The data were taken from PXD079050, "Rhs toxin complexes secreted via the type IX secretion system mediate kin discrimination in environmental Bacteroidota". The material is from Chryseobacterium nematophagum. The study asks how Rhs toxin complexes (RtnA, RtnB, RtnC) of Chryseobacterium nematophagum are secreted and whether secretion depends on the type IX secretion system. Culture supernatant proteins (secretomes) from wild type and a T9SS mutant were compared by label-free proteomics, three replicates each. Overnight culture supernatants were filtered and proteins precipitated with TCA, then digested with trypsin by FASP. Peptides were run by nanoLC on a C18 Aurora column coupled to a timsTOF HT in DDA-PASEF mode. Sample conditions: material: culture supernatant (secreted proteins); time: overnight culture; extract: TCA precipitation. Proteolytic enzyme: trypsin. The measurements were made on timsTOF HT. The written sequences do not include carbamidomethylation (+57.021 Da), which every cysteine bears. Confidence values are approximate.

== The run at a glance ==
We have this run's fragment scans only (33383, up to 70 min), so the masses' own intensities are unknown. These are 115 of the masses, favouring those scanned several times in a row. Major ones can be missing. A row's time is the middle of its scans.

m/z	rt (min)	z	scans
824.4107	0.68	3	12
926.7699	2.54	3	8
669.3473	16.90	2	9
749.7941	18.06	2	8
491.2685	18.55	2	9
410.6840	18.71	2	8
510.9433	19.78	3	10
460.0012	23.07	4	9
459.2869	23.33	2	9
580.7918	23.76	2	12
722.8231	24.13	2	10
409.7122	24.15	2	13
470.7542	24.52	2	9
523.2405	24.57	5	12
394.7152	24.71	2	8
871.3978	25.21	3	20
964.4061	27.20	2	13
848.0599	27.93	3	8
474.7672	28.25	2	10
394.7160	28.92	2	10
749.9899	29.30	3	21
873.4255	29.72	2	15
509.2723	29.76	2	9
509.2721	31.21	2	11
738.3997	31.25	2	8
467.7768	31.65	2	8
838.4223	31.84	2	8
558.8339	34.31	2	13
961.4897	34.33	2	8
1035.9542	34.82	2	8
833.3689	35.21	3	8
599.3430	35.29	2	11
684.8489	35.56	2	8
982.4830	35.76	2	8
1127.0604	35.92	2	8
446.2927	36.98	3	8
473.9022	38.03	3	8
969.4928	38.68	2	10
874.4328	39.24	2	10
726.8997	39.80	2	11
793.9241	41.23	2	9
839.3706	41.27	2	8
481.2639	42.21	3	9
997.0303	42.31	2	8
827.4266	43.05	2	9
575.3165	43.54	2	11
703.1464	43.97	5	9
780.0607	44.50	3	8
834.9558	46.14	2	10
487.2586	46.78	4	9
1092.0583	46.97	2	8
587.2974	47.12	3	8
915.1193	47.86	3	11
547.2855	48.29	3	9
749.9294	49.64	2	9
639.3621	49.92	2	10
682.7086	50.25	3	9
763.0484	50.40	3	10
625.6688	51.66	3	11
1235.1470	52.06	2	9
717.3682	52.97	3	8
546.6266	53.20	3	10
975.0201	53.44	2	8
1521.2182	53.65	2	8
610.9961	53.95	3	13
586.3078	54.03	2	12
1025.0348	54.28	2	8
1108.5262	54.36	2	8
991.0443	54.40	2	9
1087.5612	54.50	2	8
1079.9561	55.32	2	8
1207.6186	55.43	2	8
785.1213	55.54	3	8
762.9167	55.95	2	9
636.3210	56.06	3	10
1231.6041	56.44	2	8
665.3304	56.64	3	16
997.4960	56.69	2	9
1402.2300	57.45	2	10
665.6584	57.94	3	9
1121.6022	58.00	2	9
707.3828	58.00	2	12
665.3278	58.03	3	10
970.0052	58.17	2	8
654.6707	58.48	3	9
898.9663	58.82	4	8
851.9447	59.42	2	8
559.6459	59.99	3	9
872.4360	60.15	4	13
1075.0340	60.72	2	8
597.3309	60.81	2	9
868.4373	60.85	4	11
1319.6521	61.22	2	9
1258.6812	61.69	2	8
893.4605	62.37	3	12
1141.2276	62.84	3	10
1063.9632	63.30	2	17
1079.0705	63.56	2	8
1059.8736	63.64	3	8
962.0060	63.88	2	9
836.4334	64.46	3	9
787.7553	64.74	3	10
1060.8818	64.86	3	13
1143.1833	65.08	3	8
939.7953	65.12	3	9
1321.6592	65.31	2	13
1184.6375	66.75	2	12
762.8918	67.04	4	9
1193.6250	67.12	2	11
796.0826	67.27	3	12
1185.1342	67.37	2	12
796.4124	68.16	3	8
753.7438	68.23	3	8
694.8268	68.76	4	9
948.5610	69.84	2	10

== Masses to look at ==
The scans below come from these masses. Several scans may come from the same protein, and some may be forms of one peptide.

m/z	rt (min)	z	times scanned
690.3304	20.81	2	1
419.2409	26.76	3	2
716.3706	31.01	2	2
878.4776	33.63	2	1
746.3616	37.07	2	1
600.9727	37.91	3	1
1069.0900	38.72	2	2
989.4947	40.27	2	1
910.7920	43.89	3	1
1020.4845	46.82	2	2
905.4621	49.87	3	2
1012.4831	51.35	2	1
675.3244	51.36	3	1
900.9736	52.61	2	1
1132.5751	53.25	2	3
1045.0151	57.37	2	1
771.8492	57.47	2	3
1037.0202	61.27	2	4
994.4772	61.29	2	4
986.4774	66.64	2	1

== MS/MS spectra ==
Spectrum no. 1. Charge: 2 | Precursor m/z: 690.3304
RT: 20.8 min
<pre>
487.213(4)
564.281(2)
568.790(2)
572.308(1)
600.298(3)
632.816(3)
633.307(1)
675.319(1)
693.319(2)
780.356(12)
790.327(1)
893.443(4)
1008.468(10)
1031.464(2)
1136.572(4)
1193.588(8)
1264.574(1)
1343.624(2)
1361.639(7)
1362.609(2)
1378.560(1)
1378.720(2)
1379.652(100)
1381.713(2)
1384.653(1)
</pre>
Peptide candidates: {"DAGKDISESGAMAK": "firm, 99%"}
From: Cyclohex-1-ene-1-carbonyl-CoA dehydrogenase (D1632_13455, A0A3M7LAQ8)
Peaks accounted for: 1379.652 precursor; 780.356 y8; 1008.468 y10; 1193.588 y12; 487.213 b5; 893.443 y9; 1136.572 y11; 600.298 b6; 632.816 y13^2; 564.281 y6; 1031.464 b11; 568.790 y11^2; 693.319 y7; 572.308 a6; 675.319 y7-H2O

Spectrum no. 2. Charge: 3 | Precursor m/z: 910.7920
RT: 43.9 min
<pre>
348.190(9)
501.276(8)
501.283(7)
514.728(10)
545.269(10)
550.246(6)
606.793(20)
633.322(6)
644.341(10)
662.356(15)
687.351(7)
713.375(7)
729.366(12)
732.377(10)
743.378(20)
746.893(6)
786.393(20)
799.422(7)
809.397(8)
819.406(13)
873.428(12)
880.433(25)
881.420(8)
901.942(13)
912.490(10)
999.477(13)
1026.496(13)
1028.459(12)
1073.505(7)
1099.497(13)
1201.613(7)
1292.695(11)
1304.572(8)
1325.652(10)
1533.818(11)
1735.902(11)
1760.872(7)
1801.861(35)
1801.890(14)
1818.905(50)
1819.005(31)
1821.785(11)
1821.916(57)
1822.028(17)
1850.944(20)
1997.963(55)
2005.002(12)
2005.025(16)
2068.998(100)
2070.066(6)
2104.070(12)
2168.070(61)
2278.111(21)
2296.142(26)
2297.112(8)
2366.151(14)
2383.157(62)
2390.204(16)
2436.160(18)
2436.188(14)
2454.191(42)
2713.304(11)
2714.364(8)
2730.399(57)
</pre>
Peptide candidates: {"LYASQVAM[Oxidation]DTTIEAVQIHGGYGYVK": "good, 90%"}
From: Cyclohex-1-ene-1-carbonyl-CoA dehydrogenase (D1632_13455, A0A3M7LAQ8)
Peaks accounted for: 2068.998 y19; 2383.157 y22; 2168.070 y20; 1997.963 y18; 2454.191 y23; 2296.142 y21; 880.433 b8; 2278.111 y21-H2O; 743.378 y7; 1850.944 b17; 2390.204 y23-CH4SO; 662.356 b6; 2436.188 y23-H2O; 2366.151 y22-NH3; 1026.496 y19-NH3^2; 999.477 y18^2; 2005.002 y19-CH4SO; 2104.070 y20-CH4SO; 1533.818 y14; 1735.902 y16; 545.269 b5-H2O; 644.341 b6-H2O; 348.190 b3

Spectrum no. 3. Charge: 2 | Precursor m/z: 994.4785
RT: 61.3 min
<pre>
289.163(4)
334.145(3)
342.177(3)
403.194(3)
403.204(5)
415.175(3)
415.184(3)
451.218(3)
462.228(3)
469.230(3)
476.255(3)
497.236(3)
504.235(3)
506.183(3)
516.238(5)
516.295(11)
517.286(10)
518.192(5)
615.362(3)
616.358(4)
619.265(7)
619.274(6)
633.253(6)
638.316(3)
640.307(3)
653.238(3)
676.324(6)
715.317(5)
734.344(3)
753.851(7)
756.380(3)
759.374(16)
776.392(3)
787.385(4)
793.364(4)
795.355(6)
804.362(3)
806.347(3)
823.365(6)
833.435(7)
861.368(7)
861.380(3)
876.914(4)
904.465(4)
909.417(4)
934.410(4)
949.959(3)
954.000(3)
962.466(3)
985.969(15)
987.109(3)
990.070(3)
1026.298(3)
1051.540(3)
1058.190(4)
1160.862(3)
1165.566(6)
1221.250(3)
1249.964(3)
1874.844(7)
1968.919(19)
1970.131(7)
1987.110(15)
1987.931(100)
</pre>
Peptide candidates: {"IGEDGFGFNFAM[Oxidation]AVLNGGR": "firm, 99%"}
From: Cyclohex-1-ene-1-carbonyl-CoA dehydrogenase (D1632_13455, A0A3M7LAQ8)
Peaks accounted for: 1987.931 precursor; 985.969 precursor-NH3^2; 516.295 y5; 833.435 y8; 1874.844 y18; 1165.566 y11; 823.365 b8; 619.274 b6; 403.204 y4; 787.385 y15^2; 289.163 y3; 904.465 y9; 909.417 y17^2; 415.184 b4; 342.177 internal LNGG; 1051.540 y10; 615.362 y6

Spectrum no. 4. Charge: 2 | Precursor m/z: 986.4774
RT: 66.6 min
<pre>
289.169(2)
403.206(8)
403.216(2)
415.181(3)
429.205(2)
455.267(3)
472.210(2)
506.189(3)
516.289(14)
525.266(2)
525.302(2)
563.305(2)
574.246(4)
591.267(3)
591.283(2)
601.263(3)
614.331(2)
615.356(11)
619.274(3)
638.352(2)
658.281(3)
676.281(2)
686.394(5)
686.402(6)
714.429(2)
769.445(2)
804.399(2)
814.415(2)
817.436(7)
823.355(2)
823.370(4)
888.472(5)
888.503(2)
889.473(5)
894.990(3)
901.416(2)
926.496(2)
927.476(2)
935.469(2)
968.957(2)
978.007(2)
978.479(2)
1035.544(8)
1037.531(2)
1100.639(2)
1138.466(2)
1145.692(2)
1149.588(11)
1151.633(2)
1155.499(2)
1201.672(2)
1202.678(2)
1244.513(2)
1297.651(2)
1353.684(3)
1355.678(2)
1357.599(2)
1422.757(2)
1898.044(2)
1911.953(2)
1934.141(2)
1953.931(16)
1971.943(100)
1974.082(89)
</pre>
Relative to scan 3, this peptide measures about 16.00 Da lighter. Shared peaks include that scan's b4, b6, b8, y4, y5 and y6. Moved by the same mass, divided by the ion's charge: that scan's y8 to 817.436, y9 to 888.472, y10 to 1035.544, y11 to 1149.588, y17^2 to 901.416.
Peptide candidates: {"IGEDGFGFNFAMAVLNGGR": "firm, 99%"}
From: Cyclohex-1-ene-1-carbonyl-CoA dehydrogenase (D1632_13455, A0A3M7LAQ8)
Peaks accounted for: 1971.943 precursor; 516.289 y5; 1149.588 y11; 615.356 y6; 1035.544 y10; 403.206 y4; 817.436 y8; 686.394 y7; 889.473 y9 13C; 888.472 y9; 619.274 b6; 601.263 b6-H2O; 1353.684 y13; 415.181 b4; 658.281 b7-H2O; 901.416 y17^2; 472.210 b5; 1155.499 b11; 823.355 b8; 1138.466 b11-NH3; 676.281 b7; 1357.599 b13

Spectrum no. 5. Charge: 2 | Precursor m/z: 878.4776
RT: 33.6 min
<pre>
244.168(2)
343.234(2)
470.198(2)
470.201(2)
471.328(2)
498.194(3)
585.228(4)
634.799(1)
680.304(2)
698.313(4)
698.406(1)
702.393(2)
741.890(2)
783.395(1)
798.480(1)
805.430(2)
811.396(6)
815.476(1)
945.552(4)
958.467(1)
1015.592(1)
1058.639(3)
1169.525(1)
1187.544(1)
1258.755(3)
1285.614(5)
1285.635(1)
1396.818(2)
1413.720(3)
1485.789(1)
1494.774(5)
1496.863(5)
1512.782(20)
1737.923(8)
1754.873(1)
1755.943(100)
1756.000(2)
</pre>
Peptide candidates: {"GSDTHSLIFNNVKVPK": "firm, 99%"}
From: Cyclohex-1-ene-1-carbonyl-CoA dehydrogenase (D1632_13455, A0A3M7LAQ8)
Peaks accounted for: 1755.943 precursor; 1512.782 b14; 811.396 b8; 1494.774 b14-H2O; 1285.614 b12; 1496.863 y13; 698.313 b7; 585.228 b6; 945.552 y8; 498.194 b5; 1413.720 b13; 1058.639 y9; 1258.755 y11; 680.304 b7-H2O; 805.430 b15^2; 244.168 y2; 343.234 y3; 470.201 a5; 471.328 y4; 698.406 y12^2; 798.480 y7; 958.467 b9; 1169.525 b11-NH3; 634.799 b12-NH3^2

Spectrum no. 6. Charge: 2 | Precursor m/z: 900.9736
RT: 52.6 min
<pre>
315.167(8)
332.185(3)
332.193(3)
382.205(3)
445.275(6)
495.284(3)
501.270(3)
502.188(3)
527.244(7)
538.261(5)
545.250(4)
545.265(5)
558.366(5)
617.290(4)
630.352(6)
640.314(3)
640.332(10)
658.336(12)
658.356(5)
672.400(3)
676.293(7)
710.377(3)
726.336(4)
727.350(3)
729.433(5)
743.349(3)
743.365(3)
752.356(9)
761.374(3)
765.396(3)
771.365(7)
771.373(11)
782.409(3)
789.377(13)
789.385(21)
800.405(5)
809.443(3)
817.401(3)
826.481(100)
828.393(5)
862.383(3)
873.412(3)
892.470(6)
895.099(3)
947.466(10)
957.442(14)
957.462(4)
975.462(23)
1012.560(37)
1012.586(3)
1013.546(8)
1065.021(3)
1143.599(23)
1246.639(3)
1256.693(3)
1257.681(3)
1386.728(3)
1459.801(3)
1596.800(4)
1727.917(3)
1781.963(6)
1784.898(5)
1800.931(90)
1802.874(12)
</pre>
Peptide candidates: {"LGTGSELMWPGNIIQGK": "firm, 99%"}
From: Thiol-activated cytolysin (D1631_06400, A0A3M7L8Z7)
Peaks accounted for: 826.481 y8; 1800.931 precursor; 1012.560 y9; 975.462 b9; 1143.599 y10; 789.385 b8; 957.442 b9-H2O; 658.336 b7; 771.373 b8-H2O; 640.332 b7-H2O; 947.466 a9; 315.167 y3-NH3; 527.244 b6-H2O; 630.352 a7; 892.470 precursor-NH3^2; 445.275 y4; 558.366 y5; 729.433 y7; 545.250 b6; 672.400 y6; 765.396 y14^2; 332.193 y3; 809.443 y8-NH3; 1256.693 y11

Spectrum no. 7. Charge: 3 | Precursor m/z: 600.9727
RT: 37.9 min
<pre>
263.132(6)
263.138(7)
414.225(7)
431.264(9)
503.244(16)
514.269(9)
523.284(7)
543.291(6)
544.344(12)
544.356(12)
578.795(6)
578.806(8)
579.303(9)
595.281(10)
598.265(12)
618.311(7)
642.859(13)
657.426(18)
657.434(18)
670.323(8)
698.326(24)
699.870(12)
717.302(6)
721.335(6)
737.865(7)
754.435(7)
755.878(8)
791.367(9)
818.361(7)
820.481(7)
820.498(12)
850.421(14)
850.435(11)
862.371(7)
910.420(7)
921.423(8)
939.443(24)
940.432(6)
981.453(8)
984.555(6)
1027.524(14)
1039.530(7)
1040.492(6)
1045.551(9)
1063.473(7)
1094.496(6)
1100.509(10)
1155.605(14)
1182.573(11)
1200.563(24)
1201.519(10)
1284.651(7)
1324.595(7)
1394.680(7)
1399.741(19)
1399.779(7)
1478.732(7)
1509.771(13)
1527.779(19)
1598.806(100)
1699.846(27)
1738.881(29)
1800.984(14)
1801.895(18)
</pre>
Peptide candidates: {"TTAEDKGDYYLLNGIK": "firm, 99%"}
From: Cyclohex-1-ene-1-carbonyl-CoA dehydrogenase (D1632_13455, A0A3M7LAQ8)
Peaks accounted for: 1598.806 y14; 1699.846 y15; 1527.779 y13; 657.426 y6; 1155.605 y10; 1509.771 y13-H2O; 699.870 y12^2; 544.344 y5; 820.498 y7; 850.435 y15^2; 431.264 y4; 755.878 y13-NH3^2; 818.361 b8

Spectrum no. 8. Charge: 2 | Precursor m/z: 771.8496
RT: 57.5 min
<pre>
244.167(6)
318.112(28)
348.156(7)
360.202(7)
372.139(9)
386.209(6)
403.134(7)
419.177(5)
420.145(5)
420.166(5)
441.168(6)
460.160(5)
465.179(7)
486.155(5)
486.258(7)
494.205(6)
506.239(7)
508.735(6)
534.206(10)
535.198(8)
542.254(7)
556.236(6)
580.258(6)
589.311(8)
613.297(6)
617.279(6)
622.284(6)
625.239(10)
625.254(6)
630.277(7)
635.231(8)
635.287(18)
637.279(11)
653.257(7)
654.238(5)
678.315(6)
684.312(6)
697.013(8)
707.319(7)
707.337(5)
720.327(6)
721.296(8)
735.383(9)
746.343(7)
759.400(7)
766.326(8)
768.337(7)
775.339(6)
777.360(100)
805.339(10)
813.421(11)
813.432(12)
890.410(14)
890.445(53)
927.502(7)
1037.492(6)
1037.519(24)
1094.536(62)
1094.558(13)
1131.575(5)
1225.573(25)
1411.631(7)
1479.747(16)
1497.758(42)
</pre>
Peptide candidates: {"MGEMGFLGMMVDPK": "firm, 99%"}
From: Cyclohex-1-ene-1-carbonyl-CoA dehydrogenase (D1632_13455, A0A3M7LAQ8)
Peaks accounted for: 777.360 y7; 1094.536 y10; 890.445 y8; 318.112 b3; 1225.573 y11; 1037.519 y9; 805.339 b8-H2O; 635.231 b6-H2O; 766.326 b7; 589.311 y5; 1411.631 y13; 465.179 internal EMGF; 613.297 y11^2; 244.167 y2; 419.177 internal GMMV

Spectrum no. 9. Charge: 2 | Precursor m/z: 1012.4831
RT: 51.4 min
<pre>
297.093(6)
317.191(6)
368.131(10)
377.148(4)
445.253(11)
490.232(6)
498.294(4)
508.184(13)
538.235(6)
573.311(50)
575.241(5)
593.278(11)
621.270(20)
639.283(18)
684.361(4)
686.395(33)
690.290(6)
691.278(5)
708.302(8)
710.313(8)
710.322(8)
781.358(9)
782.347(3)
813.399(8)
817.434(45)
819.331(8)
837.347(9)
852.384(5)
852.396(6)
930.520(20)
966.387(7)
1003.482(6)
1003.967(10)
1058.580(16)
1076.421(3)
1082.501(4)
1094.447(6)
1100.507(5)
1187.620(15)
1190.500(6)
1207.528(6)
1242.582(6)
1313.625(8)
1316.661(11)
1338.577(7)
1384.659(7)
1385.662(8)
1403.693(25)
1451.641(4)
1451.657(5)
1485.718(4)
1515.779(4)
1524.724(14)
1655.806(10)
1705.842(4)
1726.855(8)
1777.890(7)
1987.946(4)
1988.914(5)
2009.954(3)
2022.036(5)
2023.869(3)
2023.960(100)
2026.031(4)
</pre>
Peptide candidates: {"MDFNLSEEQLMIQQAAR": "firm, 99%"}
From: Cyclohex-1-ene-1-carbonyl-CoA dehydrogenase (D1632_13455, A0A3M7LAQ8)
Peaks accounted for: 2023.960 precursor; 573.311 y5; 817.434 y7; 686.395 y6; 1403.693 y12; 930.520 y8; 621.270 b5; 1058.580 y9; 1187.620 y10; 508.184 b4; 593.278 a5; 445.253 y4; 1316.661 y11; 1003.967 precursor-NH3^2; 837.347 b7; 708.302 b6; 819.331 b7-H2O; 1777.890 y15; 966.387 b8; 1338.577 b11; 317.191 y3; 1094.447 b9; 690.290 b6-H2O; 490.232 internal DFNL; 1207.528 b10; 1190.500 b10-NH3; 1003.482 precursor-H2O^2; 1451.657 b12; 691.278 b6-NH3; 377.148 internal DFN

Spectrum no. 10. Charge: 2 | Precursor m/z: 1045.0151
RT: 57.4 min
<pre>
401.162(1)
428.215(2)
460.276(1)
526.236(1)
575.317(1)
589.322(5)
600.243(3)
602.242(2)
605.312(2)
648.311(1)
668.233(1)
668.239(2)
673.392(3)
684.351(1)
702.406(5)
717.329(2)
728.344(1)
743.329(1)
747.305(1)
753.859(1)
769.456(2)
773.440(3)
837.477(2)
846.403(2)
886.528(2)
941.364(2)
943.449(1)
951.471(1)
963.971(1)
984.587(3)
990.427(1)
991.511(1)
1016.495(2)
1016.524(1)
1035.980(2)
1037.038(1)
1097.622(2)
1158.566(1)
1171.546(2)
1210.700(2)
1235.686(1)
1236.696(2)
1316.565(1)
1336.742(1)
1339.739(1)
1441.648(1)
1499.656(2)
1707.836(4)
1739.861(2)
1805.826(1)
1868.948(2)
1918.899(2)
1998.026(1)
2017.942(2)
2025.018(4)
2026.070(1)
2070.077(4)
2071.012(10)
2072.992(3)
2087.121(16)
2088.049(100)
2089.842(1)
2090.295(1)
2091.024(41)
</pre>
Peptide candidates: {"YGGAGM[Oxidation]DSVSYVLAIEEIAK": "good, 90%"}
From: Cyclohex-1-ene-1-carbonyl-CoA dehydrogenase (D1632_13455, A0A3M7LAQ8)
Peaks accounted for: 589.322 y5; 702.406 y6; 773.440 y7; 1868.948 y18; 886.528 y8; 941.364 b10; 1316.565 b13; 460.276 y4; 668.233 b7; 1235.686 y11
Probable co-eluting peptide: MPNQEFEIDPIVVQALDK, charge 2, m/z 1043.53; its peaks: 600.243 b5; 673.392 y6; 1097.622 y10; 1210.700 y11; 1339.739 y12

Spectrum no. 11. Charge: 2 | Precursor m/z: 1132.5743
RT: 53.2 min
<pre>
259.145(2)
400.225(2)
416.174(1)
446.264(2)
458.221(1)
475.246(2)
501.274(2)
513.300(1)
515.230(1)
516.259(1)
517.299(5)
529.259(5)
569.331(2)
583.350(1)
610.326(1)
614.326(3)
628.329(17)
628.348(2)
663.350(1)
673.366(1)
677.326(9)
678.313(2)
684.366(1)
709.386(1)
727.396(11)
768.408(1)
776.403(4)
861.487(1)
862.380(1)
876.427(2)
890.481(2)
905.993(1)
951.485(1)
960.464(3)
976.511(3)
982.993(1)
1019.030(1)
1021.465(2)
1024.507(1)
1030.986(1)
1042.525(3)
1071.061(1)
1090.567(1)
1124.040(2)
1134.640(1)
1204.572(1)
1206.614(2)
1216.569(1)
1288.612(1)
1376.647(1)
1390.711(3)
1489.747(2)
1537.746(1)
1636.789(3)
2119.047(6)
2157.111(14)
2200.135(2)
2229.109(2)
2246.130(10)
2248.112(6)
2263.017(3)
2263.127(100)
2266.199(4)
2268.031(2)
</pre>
Peptide candidates: {"IDASAAVVM[Oxidation]SVNNSLVCAGLEK": "firm, 99%"}
From: Cyclohex-1-ene-1-carbonyl-CoA dehydrogenase (D1632_13455, A0A3M7LAQ8)
Peaks accounted for: 628.329 b7; 727.396 b8; 677.326 y6; 517.299 y5; 529.259 b6; 776.403 y7; 1042.525 b11-H2O; 976.511 y9; 1636.789 y15; 1390.711 y13; 446.264 y4; 1124.040 precursor-NH3^2; 610.326 b7-H2O; 982.993 y19^2; 1090.567 y10; 709.386 b8-H2O; 1288.612 b13; 1537.746 y14; 458.221 b5

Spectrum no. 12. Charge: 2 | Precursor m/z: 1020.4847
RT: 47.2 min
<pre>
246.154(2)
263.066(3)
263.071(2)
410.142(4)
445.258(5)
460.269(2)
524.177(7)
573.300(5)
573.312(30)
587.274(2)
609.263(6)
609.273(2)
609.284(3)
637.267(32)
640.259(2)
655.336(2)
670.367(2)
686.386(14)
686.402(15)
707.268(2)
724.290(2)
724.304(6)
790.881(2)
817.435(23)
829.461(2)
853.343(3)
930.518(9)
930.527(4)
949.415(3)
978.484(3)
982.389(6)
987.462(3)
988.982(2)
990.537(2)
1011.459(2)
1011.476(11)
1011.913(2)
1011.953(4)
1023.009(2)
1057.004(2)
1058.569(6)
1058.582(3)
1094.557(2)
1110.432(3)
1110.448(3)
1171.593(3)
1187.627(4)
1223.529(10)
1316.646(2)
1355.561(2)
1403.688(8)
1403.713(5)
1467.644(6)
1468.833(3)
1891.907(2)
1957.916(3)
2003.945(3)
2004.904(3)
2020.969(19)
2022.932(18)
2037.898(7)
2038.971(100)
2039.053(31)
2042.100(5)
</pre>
Compared with scan 9, this peptide measures about 16.00 Da heavier. Recurring here: that scan's y5, y6, y7, y8, y9, y10, y11 and y12. Shifted by that mass: scan 9's b4 to 524.177, b5 to 637.267, b6 to 724.290, b7 to 853.343, b8 to 982.389.
Peptide candidates: {"M[Oxidation]DFNLSEEQLMIQQAAR": "firm, 99%"}
From: Cyclohex-1-ene-1-carbonyl-CoA dehydrogenase (D1632_13455, A0A3M7LAQ8)
Peaks accounted for: 637.267 b5; 573.312 y5; 817.435 y7; 686.402 y6; 1011.476 precursor-H2O^2; 1223.529 b10; 930.518 y8; 1403.688 y12; 524.177 b4; 982.389 b8; 1467.644 b12; 445.258 y4; 410.142 b3; 1011.953 precursor-NH3^2; 1187.627 y10; 853.343 b7; 1058.582 y9; 1110.448 b9; 263.071 b2; 1316.646 y11; 246.154 y2; 724.290 b6; 609.273 a5; 707.268 b6-NH3

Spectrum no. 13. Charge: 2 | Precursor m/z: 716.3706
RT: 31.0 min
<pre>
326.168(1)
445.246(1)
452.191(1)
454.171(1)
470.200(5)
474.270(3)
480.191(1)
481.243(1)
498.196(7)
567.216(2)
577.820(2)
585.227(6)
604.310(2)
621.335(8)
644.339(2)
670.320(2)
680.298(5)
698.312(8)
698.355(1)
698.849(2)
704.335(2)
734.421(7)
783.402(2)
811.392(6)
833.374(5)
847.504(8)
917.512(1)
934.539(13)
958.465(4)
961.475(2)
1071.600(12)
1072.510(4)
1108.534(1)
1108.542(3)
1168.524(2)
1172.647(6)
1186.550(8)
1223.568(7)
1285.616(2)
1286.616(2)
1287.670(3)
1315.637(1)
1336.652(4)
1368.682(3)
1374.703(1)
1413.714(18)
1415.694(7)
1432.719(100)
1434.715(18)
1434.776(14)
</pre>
Against scan 5, this peptide measures about 324.21 Da lighter. Shared peaks include that scan's b5, b6, b7, b8, b9 and b12. Moved by the same mass: scan 5's y7 to 474.270 (y4 here), y8 to 621.335 (y5 here), y9 to 734.421 (y6 here), y11 to 934.539 (y8 here), y13 to 1172.647 (y10 here).
Peptide candidates: {"GSDTHSLIFNNVK": "firm, 99%"}
From: Cyclohex-1-ene-1-carbonyl-CoA dehydrogenase (D1632_13455, A0A3M7LAQ8)
Peaks accounted for: 934.539 y8; 1071.600 y9; 847.504 y7; 621.335 y5; 1186.550 b11; 698.312 b7; 498.196 b5; 734.421 y6; 585.227 b6; 811.392 b8; 1172.647 y10; 680.298 b7-H2O; 470.200 a5; 1072.510 b10; 958.465 b9; 474.270 y4; 1287.670 y11; 1286.616 b12 13C; 783.402 a8; 1285.616 b12; 604.310 y5-NH3; 567.216 b6-H2O; 670.320 a7; 644.339 y11^2; 577.820 y10-H2O^2; 1374.703 y12; 917.512 y8-NH3

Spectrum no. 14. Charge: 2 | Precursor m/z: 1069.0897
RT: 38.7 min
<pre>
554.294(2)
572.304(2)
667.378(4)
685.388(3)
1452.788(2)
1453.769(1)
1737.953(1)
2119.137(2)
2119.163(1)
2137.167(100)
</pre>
Peptide candidates: {"TGQLATIPISDQGRNPIEVK": "tentative, 40%", "TGQIATIPISDQGRNPIEVK": "speculative, 15%", "none of these": "tentative, 45%"}
From: Thiol-activated cytolysin (D1631_06400, A0A3M7L8Z7), if the peptide is right
Peaks accounted for (top candidate): 2137.167 precursor; 667.378 b7-H2O; 685.388 b7; 554.294 b6-H2O; 572.304 b6; 1452.788 y13; 1737.953 y16

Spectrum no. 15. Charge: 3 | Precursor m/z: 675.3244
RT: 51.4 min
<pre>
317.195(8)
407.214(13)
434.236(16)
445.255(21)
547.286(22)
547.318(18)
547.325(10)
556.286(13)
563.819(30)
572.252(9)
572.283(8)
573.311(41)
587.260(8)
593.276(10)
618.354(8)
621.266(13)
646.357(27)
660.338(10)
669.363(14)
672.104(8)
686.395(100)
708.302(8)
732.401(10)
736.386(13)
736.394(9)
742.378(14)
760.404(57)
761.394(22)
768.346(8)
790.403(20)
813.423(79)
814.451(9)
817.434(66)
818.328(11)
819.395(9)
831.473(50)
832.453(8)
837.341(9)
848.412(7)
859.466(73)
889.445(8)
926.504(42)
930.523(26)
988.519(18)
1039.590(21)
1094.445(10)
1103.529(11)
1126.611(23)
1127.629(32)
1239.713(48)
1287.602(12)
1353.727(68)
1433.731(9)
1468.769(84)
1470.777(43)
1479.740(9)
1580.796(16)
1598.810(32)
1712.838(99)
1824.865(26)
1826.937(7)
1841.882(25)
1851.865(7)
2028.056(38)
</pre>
The same neutral mass as scan 9, at another charge and at about the same time. The peaks in common include that scan's b7, b9, y3, y4, y5, y6, y7 and y8.
Peptide candidates: {"MDFNLSEEQLMIQQAAR": "firm, 99%"}
From: Cyclohex-1-ene-1-carbonyl-CoA dehydrogenase (D1632_13455, A0A3M7LAQ8)
Peaks accounted for: 686.395 y6; 817.434 y7; 573.311 y5; 930.523 y8; 445.255 y4; 669.363 y6-NH3; 556.286 y5-NH3; 621.266 b5; 1094.445 b9; 593.276 a5; 837.341 b7; 889.445 y15^2; 708.302 b6; 317.195 y3

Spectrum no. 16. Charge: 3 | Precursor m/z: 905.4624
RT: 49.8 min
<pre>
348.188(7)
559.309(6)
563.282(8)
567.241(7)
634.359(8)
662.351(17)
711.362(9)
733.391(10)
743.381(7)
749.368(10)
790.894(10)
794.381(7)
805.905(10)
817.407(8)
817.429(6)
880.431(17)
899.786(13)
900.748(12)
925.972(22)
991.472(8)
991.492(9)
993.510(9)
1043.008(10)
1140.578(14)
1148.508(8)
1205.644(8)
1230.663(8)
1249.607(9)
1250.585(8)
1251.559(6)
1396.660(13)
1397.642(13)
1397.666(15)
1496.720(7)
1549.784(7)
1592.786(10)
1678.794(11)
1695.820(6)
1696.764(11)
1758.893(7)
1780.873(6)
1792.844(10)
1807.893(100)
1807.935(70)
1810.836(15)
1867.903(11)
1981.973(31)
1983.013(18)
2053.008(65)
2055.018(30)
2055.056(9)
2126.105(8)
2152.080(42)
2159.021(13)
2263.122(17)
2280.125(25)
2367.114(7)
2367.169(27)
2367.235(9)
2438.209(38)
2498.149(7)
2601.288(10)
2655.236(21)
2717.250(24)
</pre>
Against scan 2, this peptide measures about 15.99 Da lighter. Shared peaks include scan 2's b3, b6 and y7. Moved by the same mass, divided by the ion's charge: scan 2's y18 to 1981.973, y18^2 to 991.492, y19 to 2053.008, y20 to 2152.080, y21 to 2280.125.
Peptide candidates: {"LYASQVAMDTTIEAVQIHGGYGYVK": "good, 90%"}
From: Cyclohex-1-ene-1-carbonyl-CoA dehydrogenase (D1632_13455, A0A3M7LAQ8)
Peaks accounted for: 2053.008 y19; 2152.080 y20; 2438.209 y23; 1981.973 y18; 2367.169 y22; 2280.125 y21; 925.972 y17^2; 2263.122 y21-NH3; 880.431 y8; 662.351 b6; 1140.578 y21^2; 899.786 precursor-NH3^3; 2601.288 y24; 733.391 b7; 993.510 y9; 991.492 y18^2; 634.359 a6; 563.282 b5; 743.381 y7; 348.188 b3

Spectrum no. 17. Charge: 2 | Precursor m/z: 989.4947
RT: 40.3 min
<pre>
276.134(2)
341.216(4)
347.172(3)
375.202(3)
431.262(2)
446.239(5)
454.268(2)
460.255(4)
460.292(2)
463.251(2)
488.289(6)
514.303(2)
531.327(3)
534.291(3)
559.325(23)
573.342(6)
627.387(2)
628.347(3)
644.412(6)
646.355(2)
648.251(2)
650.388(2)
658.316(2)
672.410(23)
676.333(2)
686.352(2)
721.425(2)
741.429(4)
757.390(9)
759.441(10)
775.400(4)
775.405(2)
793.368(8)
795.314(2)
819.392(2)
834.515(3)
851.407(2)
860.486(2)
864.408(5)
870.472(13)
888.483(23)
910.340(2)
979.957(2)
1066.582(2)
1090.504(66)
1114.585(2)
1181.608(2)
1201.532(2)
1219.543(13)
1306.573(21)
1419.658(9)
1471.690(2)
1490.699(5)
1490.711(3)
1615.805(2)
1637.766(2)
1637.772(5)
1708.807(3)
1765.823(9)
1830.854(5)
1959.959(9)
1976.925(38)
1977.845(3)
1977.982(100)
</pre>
Peptide candidates: {"VIGAFALSEPEAGSDATSQK": "firm, 99%"}
From: Cyclohex-1-ene-1-carbonyl-CoA dehydrogenase (D1632_13455, A0A3M7LAQ8)
Peaks accounted for: 1977.982 precursor; 1090.504 y11; 888.483 b9; 559.325 b6; 672.410 b7; 1306.573 y13; 1219.543 y12; 870.472 b9-H2O; 759.441 b8; 1419.658 y14; 1765.823 y18; 793.368 y8; 488.289 b5; 644.412 a7; 1490.699 y15; 864.408 y9; 741.429 b8-H2O; 341.216 b4; 531.327 a6; 534.291 y5; 347.172 internal GAFA; 1708.807 y17; 1637.766 y16; 460.292 a5; 819.392 y16^2; 1114.585 b11; 860.486 a9; 276.134 internal GAF; 463.251 y4; 1201.532 y12-H2O

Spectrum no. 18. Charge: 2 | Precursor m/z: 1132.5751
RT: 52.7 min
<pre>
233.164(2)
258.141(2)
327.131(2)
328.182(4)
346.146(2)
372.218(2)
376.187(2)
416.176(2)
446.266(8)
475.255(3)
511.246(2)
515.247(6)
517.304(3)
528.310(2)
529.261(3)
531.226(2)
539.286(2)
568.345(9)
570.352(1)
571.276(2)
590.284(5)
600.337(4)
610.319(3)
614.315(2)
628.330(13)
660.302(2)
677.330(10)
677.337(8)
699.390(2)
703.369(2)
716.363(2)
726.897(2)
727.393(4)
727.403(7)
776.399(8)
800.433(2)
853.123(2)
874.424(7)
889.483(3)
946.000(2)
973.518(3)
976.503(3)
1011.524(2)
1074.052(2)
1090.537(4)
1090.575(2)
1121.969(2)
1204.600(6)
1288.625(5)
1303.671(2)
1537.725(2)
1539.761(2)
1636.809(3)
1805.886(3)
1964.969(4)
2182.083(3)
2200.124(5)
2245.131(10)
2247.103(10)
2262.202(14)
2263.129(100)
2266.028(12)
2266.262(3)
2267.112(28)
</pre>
The same precursor as scan 11. Shared peaks include scan 11's b13, y4, y5, y6, y7, y9, y14 and y15.
Peptide candidates: {"IDASAAVVM[Oxidation]SVNNSLVCAGLEK": "firm, 99%"}
From: Cyclohex-1-ene-1-carbonyl-CoA dehydrogenase (D1632_13455, A0A3M7LAQ8)
Peaks accounted for: 628.330 b7; 677.330 y6; 446.266 y4; 776.399 y7; 874.424 b9; 727.403 b8; 1204.600 y11; 1288.625 b13; 600.337 a7; 1090.537 y10; 1964.969 y19; 610.319 b7-H2O; 1636.809 y15; 517.304 y5; 529.261 b6; 976.503 y9; 889.483 y8; 1537.725 y14; 660.302 y6-NH3; 258.141 y2-H2O; 511.246 b6-H2O; 372.218 y3-NH3; 1303.671 y12
Probable co-eluting peptide: FIDVDIENETLTATMPVQPK, charge 2, m/z 1131.08; its peaks: 376.187 b3; 475.255 b4; 568.345 y5; 590.284 b5; 699.390 y6; 703.369 b6; 800.433 y7

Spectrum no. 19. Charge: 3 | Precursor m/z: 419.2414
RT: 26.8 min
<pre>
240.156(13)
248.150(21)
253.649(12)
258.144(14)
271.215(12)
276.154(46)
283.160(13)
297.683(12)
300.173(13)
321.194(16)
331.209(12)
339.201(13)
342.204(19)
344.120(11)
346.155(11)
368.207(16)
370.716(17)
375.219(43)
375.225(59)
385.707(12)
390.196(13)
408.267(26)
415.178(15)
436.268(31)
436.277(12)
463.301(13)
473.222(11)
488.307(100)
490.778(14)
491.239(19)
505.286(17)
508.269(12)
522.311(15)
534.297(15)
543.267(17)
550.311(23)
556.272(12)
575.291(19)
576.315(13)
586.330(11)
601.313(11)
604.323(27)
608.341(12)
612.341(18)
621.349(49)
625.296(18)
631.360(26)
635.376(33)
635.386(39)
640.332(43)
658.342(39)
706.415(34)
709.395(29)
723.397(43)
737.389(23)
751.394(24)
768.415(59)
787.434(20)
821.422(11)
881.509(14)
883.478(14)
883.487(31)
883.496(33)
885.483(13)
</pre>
Peptide candidates: {"HKGINAFIVEK": "good, 90%"}
From: Cyclohex-1-ene-1-carbonyl-CoA dehydrogenase (D1632_13455, A0A3M7LAQ8)
Peaks accounted for: 488.307 y4; 375.225 y3; 768.415 b7; 621.349 b6; 276.154 y2; 706.415 y6; 635.376 y5; 436.268 b4; 604.323 b6-NH3; 751.394 b7-NH3; 550.311 b5; 248.150 b2-H2O; 342.204 internal IVE; 881.509 b8; 258.144 y2-H2O

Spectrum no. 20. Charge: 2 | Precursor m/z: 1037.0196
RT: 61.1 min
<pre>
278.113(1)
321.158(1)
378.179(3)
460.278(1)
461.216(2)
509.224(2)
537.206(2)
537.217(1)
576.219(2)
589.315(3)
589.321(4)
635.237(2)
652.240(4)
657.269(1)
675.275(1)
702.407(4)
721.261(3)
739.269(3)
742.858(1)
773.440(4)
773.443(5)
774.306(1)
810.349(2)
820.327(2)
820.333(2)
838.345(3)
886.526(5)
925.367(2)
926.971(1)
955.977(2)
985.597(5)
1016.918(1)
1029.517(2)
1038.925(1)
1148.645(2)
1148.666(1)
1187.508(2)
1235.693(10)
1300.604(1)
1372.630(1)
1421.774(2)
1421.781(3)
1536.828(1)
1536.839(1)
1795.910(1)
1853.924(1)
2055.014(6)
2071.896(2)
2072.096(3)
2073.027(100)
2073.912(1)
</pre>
Against scan 10, this peptide measures about 15.99 Da lighter. Shared peaks include that scan's y4, y5, y6, y7, y8 and y11. Moved by the same mass: that scan's b7 to 652.240, b10 to 925.367.
Peptide candidates: {"YGGAGMDSVSYVLAIEEIAK": "firm, 99%"}
From: Cyclohex-1-ene-1-carbonyl-CoA dehydrogenase (D1632_13455, A0A3M7LAQ8)
Peaks accounted for: 2073.027 precursor; 1235.693 y11; 886.526 y8; 985.597 y9; 589.321 y5; 652.240 b7; 773.440 y7; 702.407 y6; 838.345 b9; 721.261 b8-H2O; 739.269 b8; 1421.781 y13; 820.327 b9-H2O; 925.367 b10; 1187.508 b12; 810.349 a9; 926.971 y18^2; 1795.910 y17; 1148.666 y10; 1536.828 y14; 278.113 b3; 460.278 y4; 537.217 b6; 1300.604 b13

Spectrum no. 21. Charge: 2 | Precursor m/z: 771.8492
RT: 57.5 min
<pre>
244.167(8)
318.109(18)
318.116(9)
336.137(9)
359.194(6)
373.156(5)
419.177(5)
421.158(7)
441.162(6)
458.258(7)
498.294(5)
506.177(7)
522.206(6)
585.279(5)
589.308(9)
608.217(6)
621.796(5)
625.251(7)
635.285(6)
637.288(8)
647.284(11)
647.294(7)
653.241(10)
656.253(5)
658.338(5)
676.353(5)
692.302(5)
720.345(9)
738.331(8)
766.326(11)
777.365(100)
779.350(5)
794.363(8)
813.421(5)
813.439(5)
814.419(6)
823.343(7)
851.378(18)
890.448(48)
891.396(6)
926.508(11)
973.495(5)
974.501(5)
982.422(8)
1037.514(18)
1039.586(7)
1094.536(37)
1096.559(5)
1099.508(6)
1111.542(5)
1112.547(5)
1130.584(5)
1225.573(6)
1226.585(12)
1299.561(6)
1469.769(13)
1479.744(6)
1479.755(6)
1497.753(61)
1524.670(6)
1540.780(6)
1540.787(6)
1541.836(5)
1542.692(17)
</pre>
The same precursor as scan 8 and at about the same time. The peaks in common include that scan's b7, y2, y5, y7, y8, y9, y10 and y11.
Peptide candidates: {"MGEMGFLGMMVDPK": "firm, 99%"}
From: Cyclohex-1-ene-1-carbonyl-CoA dehydrogenase (D1632_13455, A0A3M7LAQ8)
Peaks accounted for: 777.365 y7; 890.448 y8; 1094.536 y10; 1037.514 y9; 318.109 b3; 766.326 b7; 653.241 b6; 720.345 y6; 589.308 y5; 336.137 internal MGF; 244.167 y2; 738.331 a7; 458.258 y4; 506.177 b5; 625.251 a6; 823.343 b8; 1225.573 y11; 359.194 y3; 419.177 internal GMMV

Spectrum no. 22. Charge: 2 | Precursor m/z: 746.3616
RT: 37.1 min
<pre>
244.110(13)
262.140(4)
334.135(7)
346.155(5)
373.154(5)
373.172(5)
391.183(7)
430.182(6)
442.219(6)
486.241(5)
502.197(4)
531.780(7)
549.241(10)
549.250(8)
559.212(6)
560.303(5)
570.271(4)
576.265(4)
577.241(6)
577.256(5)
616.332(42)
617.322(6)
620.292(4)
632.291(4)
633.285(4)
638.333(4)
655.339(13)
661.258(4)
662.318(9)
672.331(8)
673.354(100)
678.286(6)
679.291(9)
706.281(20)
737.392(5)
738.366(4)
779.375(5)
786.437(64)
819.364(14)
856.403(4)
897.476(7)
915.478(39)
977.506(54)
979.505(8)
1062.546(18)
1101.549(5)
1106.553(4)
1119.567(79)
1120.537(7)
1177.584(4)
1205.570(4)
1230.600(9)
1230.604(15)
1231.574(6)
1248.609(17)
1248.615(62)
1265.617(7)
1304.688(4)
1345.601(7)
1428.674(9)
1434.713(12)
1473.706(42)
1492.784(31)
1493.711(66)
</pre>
Peptide candidates: {"GWEGFEIGPKEDK": "firm, 99%"}
From: Cyclohex-1-ene-1-carbonyl-CoA dehydrogenase (D1632_13455, A0A3M7LAQ8)
Peaks accounted for: 673.354 y6; 1119.567 y10; 786.437 y7; 616.332 y5; 915.478 y8; 706.281 b6; 1062.546 y9; 1248.609 y11; 819.364 b7; 244.110 b2; 655.339 y6-H2O; 1434.713 y12; 1230.600 b11; 549.250 a5; 531.780 y9^2; 1345.601 b12; 391.183 y3; 897.476 y8-H2O; 577.241 b5; 678.286 a6; 1231.574 y11-NH3; 373.172 y3-H2O; 1101.549 b10; 373.154 b3; 262.140 y2

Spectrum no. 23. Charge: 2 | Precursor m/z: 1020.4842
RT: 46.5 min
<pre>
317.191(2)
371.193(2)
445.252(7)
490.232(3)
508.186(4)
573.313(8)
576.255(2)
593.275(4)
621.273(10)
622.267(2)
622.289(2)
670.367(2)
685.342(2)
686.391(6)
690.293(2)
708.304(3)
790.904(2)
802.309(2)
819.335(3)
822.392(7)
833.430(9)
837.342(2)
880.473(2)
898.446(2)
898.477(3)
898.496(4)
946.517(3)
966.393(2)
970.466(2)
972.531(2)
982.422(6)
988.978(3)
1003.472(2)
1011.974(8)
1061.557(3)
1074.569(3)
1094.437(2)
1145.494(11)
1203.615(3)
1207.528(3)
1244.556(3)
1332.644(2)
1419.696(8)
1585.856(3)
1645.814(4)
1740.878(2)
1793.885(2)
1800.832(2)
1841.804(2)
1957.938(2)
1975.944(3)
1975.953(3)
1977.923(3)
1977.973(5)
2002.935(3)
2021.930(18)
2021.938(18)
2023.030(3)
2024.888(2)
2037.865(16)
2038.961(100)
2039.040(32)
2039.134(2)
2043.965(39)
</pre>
The same precursor as scan 12. A modification may sit on another residue here, which would move the fragments between the two sites. The peaks in common include scan 12's y4, y5 and y6.
Peptide candidates: {"MDFNLSEEQLM[Oxidation]IQQAAR": "firm, 99%"}
From: Cyclohex-1-ene-1-carbonyl-CoA dehydrogenase (D1632_13455, A0A3M7LAQ8)
Peaks accounted for: 621.273 b5; 833.430 y7; 573.313 y5; 1011.974 precursor-NH3^2; 1419.696 y12; 445.252 y4; 686.391 y6; 593.275 a5; 508.186 b4; 708.304 b6; 1074.569 y9; 1203.615 y10; 946.517 y8; 819.335 b7-H2O; 490.232 internal DFNL; 1207.528 b10; 1793.885 y15; 966.393 b8; 837.342 b7; 317.191 y3; 1094.437 b9; 371.193 internal EQL; 1332.644 y11; 690.293 b6-H2O

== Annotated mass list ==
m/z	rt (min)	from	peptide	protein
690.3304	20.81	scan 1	DAGKDISESGAMAK	Cyclohex-1-ene-1-carbonyl-CoA dehydrogenase (A0A3M7LAQ8)
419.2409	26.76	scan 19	HKGINAFIVEK	Cyclohex-1-ene-1-carbonyl-CoA dehydrogenase (A0A3M7LAQ8)
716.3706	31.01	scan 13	GSDTHSLIFNNVK	Cyclohex-1-ene-1-carbonyl-CoA dehydrogenase (A0A3M7LAQ8)
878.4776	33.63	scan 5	GSDTHSLIFNNVKVPK	Cyclohex-1-ene-1-carbonyl-CoA dehydrogenase (A0A3M7LAQ8)
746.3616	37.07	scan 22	GWEGFEIGPKEDK	Cyclohex-1-ene-1-carbonyl-CoA dehydrogenase (A0A3M7LAQ8)
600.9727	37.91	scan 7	TTAEDKGDYYLLNGIK	Cyclohex-1-ene-1-carbonyl-CoA dehydrogenase (A0A3M7LAQ8)
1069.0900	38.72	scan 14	TGQLATIPISDQGRNPIEVK (only a guess)	Thiol-activated cytolysin (A0A3M7L8Z7), if the peptide is right
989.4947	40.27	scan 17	VIGAFALSEPEAGSDATSQK	Cyclohex-1-ene-1-carbonyl-CoA dehydrogenase (A0A3M7LAQ8)
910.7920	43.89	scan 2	LYASQVAM[Oxidation]DTTIEAVQIHGGYGYVK	Cyclohex-1-ene-1-carbonyl-CoA dehydrogenase (A0A3M7LAQ8)
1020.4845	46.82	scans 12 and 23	MDFNLSEEQLM[Oxidation]IQQAAR	Cyclohex-1-ene-1-carbonyl-CoA dehydrogenase (A0A3M7LAQ8)
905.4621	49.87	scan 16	LYASQVAMDTTIEAVQIHGGYGYVK	Cyclohex-1-ene-1-carbonyl-CoA dehydrogenase (A0A3M7LAQ8)
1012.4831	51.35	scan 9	MDFNLSEEQLMIQQAAR	Cyclohex-1-ene-1-carbonyl-CoA dehydrogenase (A0A3M7LAQ8)
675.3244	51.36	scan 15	MDFNLSEEQLMIQQAAR	Cyclohex-1-ene-1-carbonyl-CoA dehydrogenase (A0A3M7LAQ8)
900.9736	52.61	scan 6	LGTGSELMWPGNIIQGK	Thiol-activated cytolysin (A0A3M7L8Z7)
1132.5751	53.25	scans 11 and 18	IDASAAVVM[Oxidation]SVNNSLVCAGLEK	Cyclohex-1-ene-1-carbonyl-CoA dehydrogenase (A0A3M7LAQ8)
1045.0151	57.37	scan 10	YGGAGM[Oxidation]DSVSYVLAIEEIAK	Cyclohex-1-ene-1-carbonyl-CoA dehydrogenase (A0A3M7LAQ8)
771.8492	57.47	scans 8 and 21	MGEMGFLGMMVDPK	Cyclohex-1-ene-1-carbonyl-CoA dehydrogenase (A0A3M7LAQ8)
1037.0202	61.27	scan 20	YGGAGMDSVSYVLAIEEIAK	Cyclohex-1-ene-1-carbonyl-CoA dehydrogenase (A0A3M7LAQ8)
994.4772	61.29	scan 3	IGEDGFGFNFAM[Oxidation]AVLNGGR	Cyclohex-1-ene-1-carbonyl-CoA dehydrogenase (A0A3M7LAQ8)
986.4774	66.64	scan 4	IGEDGFGFNFAMAVLNGGR	Cyclohex-1-ene-1-carbonyl-CoA dehydrogenase (A0A3M7LAQ8)

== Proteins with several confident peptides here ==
- Scans 1, 2, 3, 4, 5, 7, 8, 9, 10, 11, 12, 13, 15, 16, 17, 18, 19, 20, 21, 22 and 23: 13 peptides of Cyclohex-1-ene-1-carbonyl-CoA dehydrogenase (D1632_13455, A0A3M7LAQ8). These scans cover residues 1-17, 45-100, 119-154, 178-201, 206-221, 225-243 and 307-345 of its 379 residues.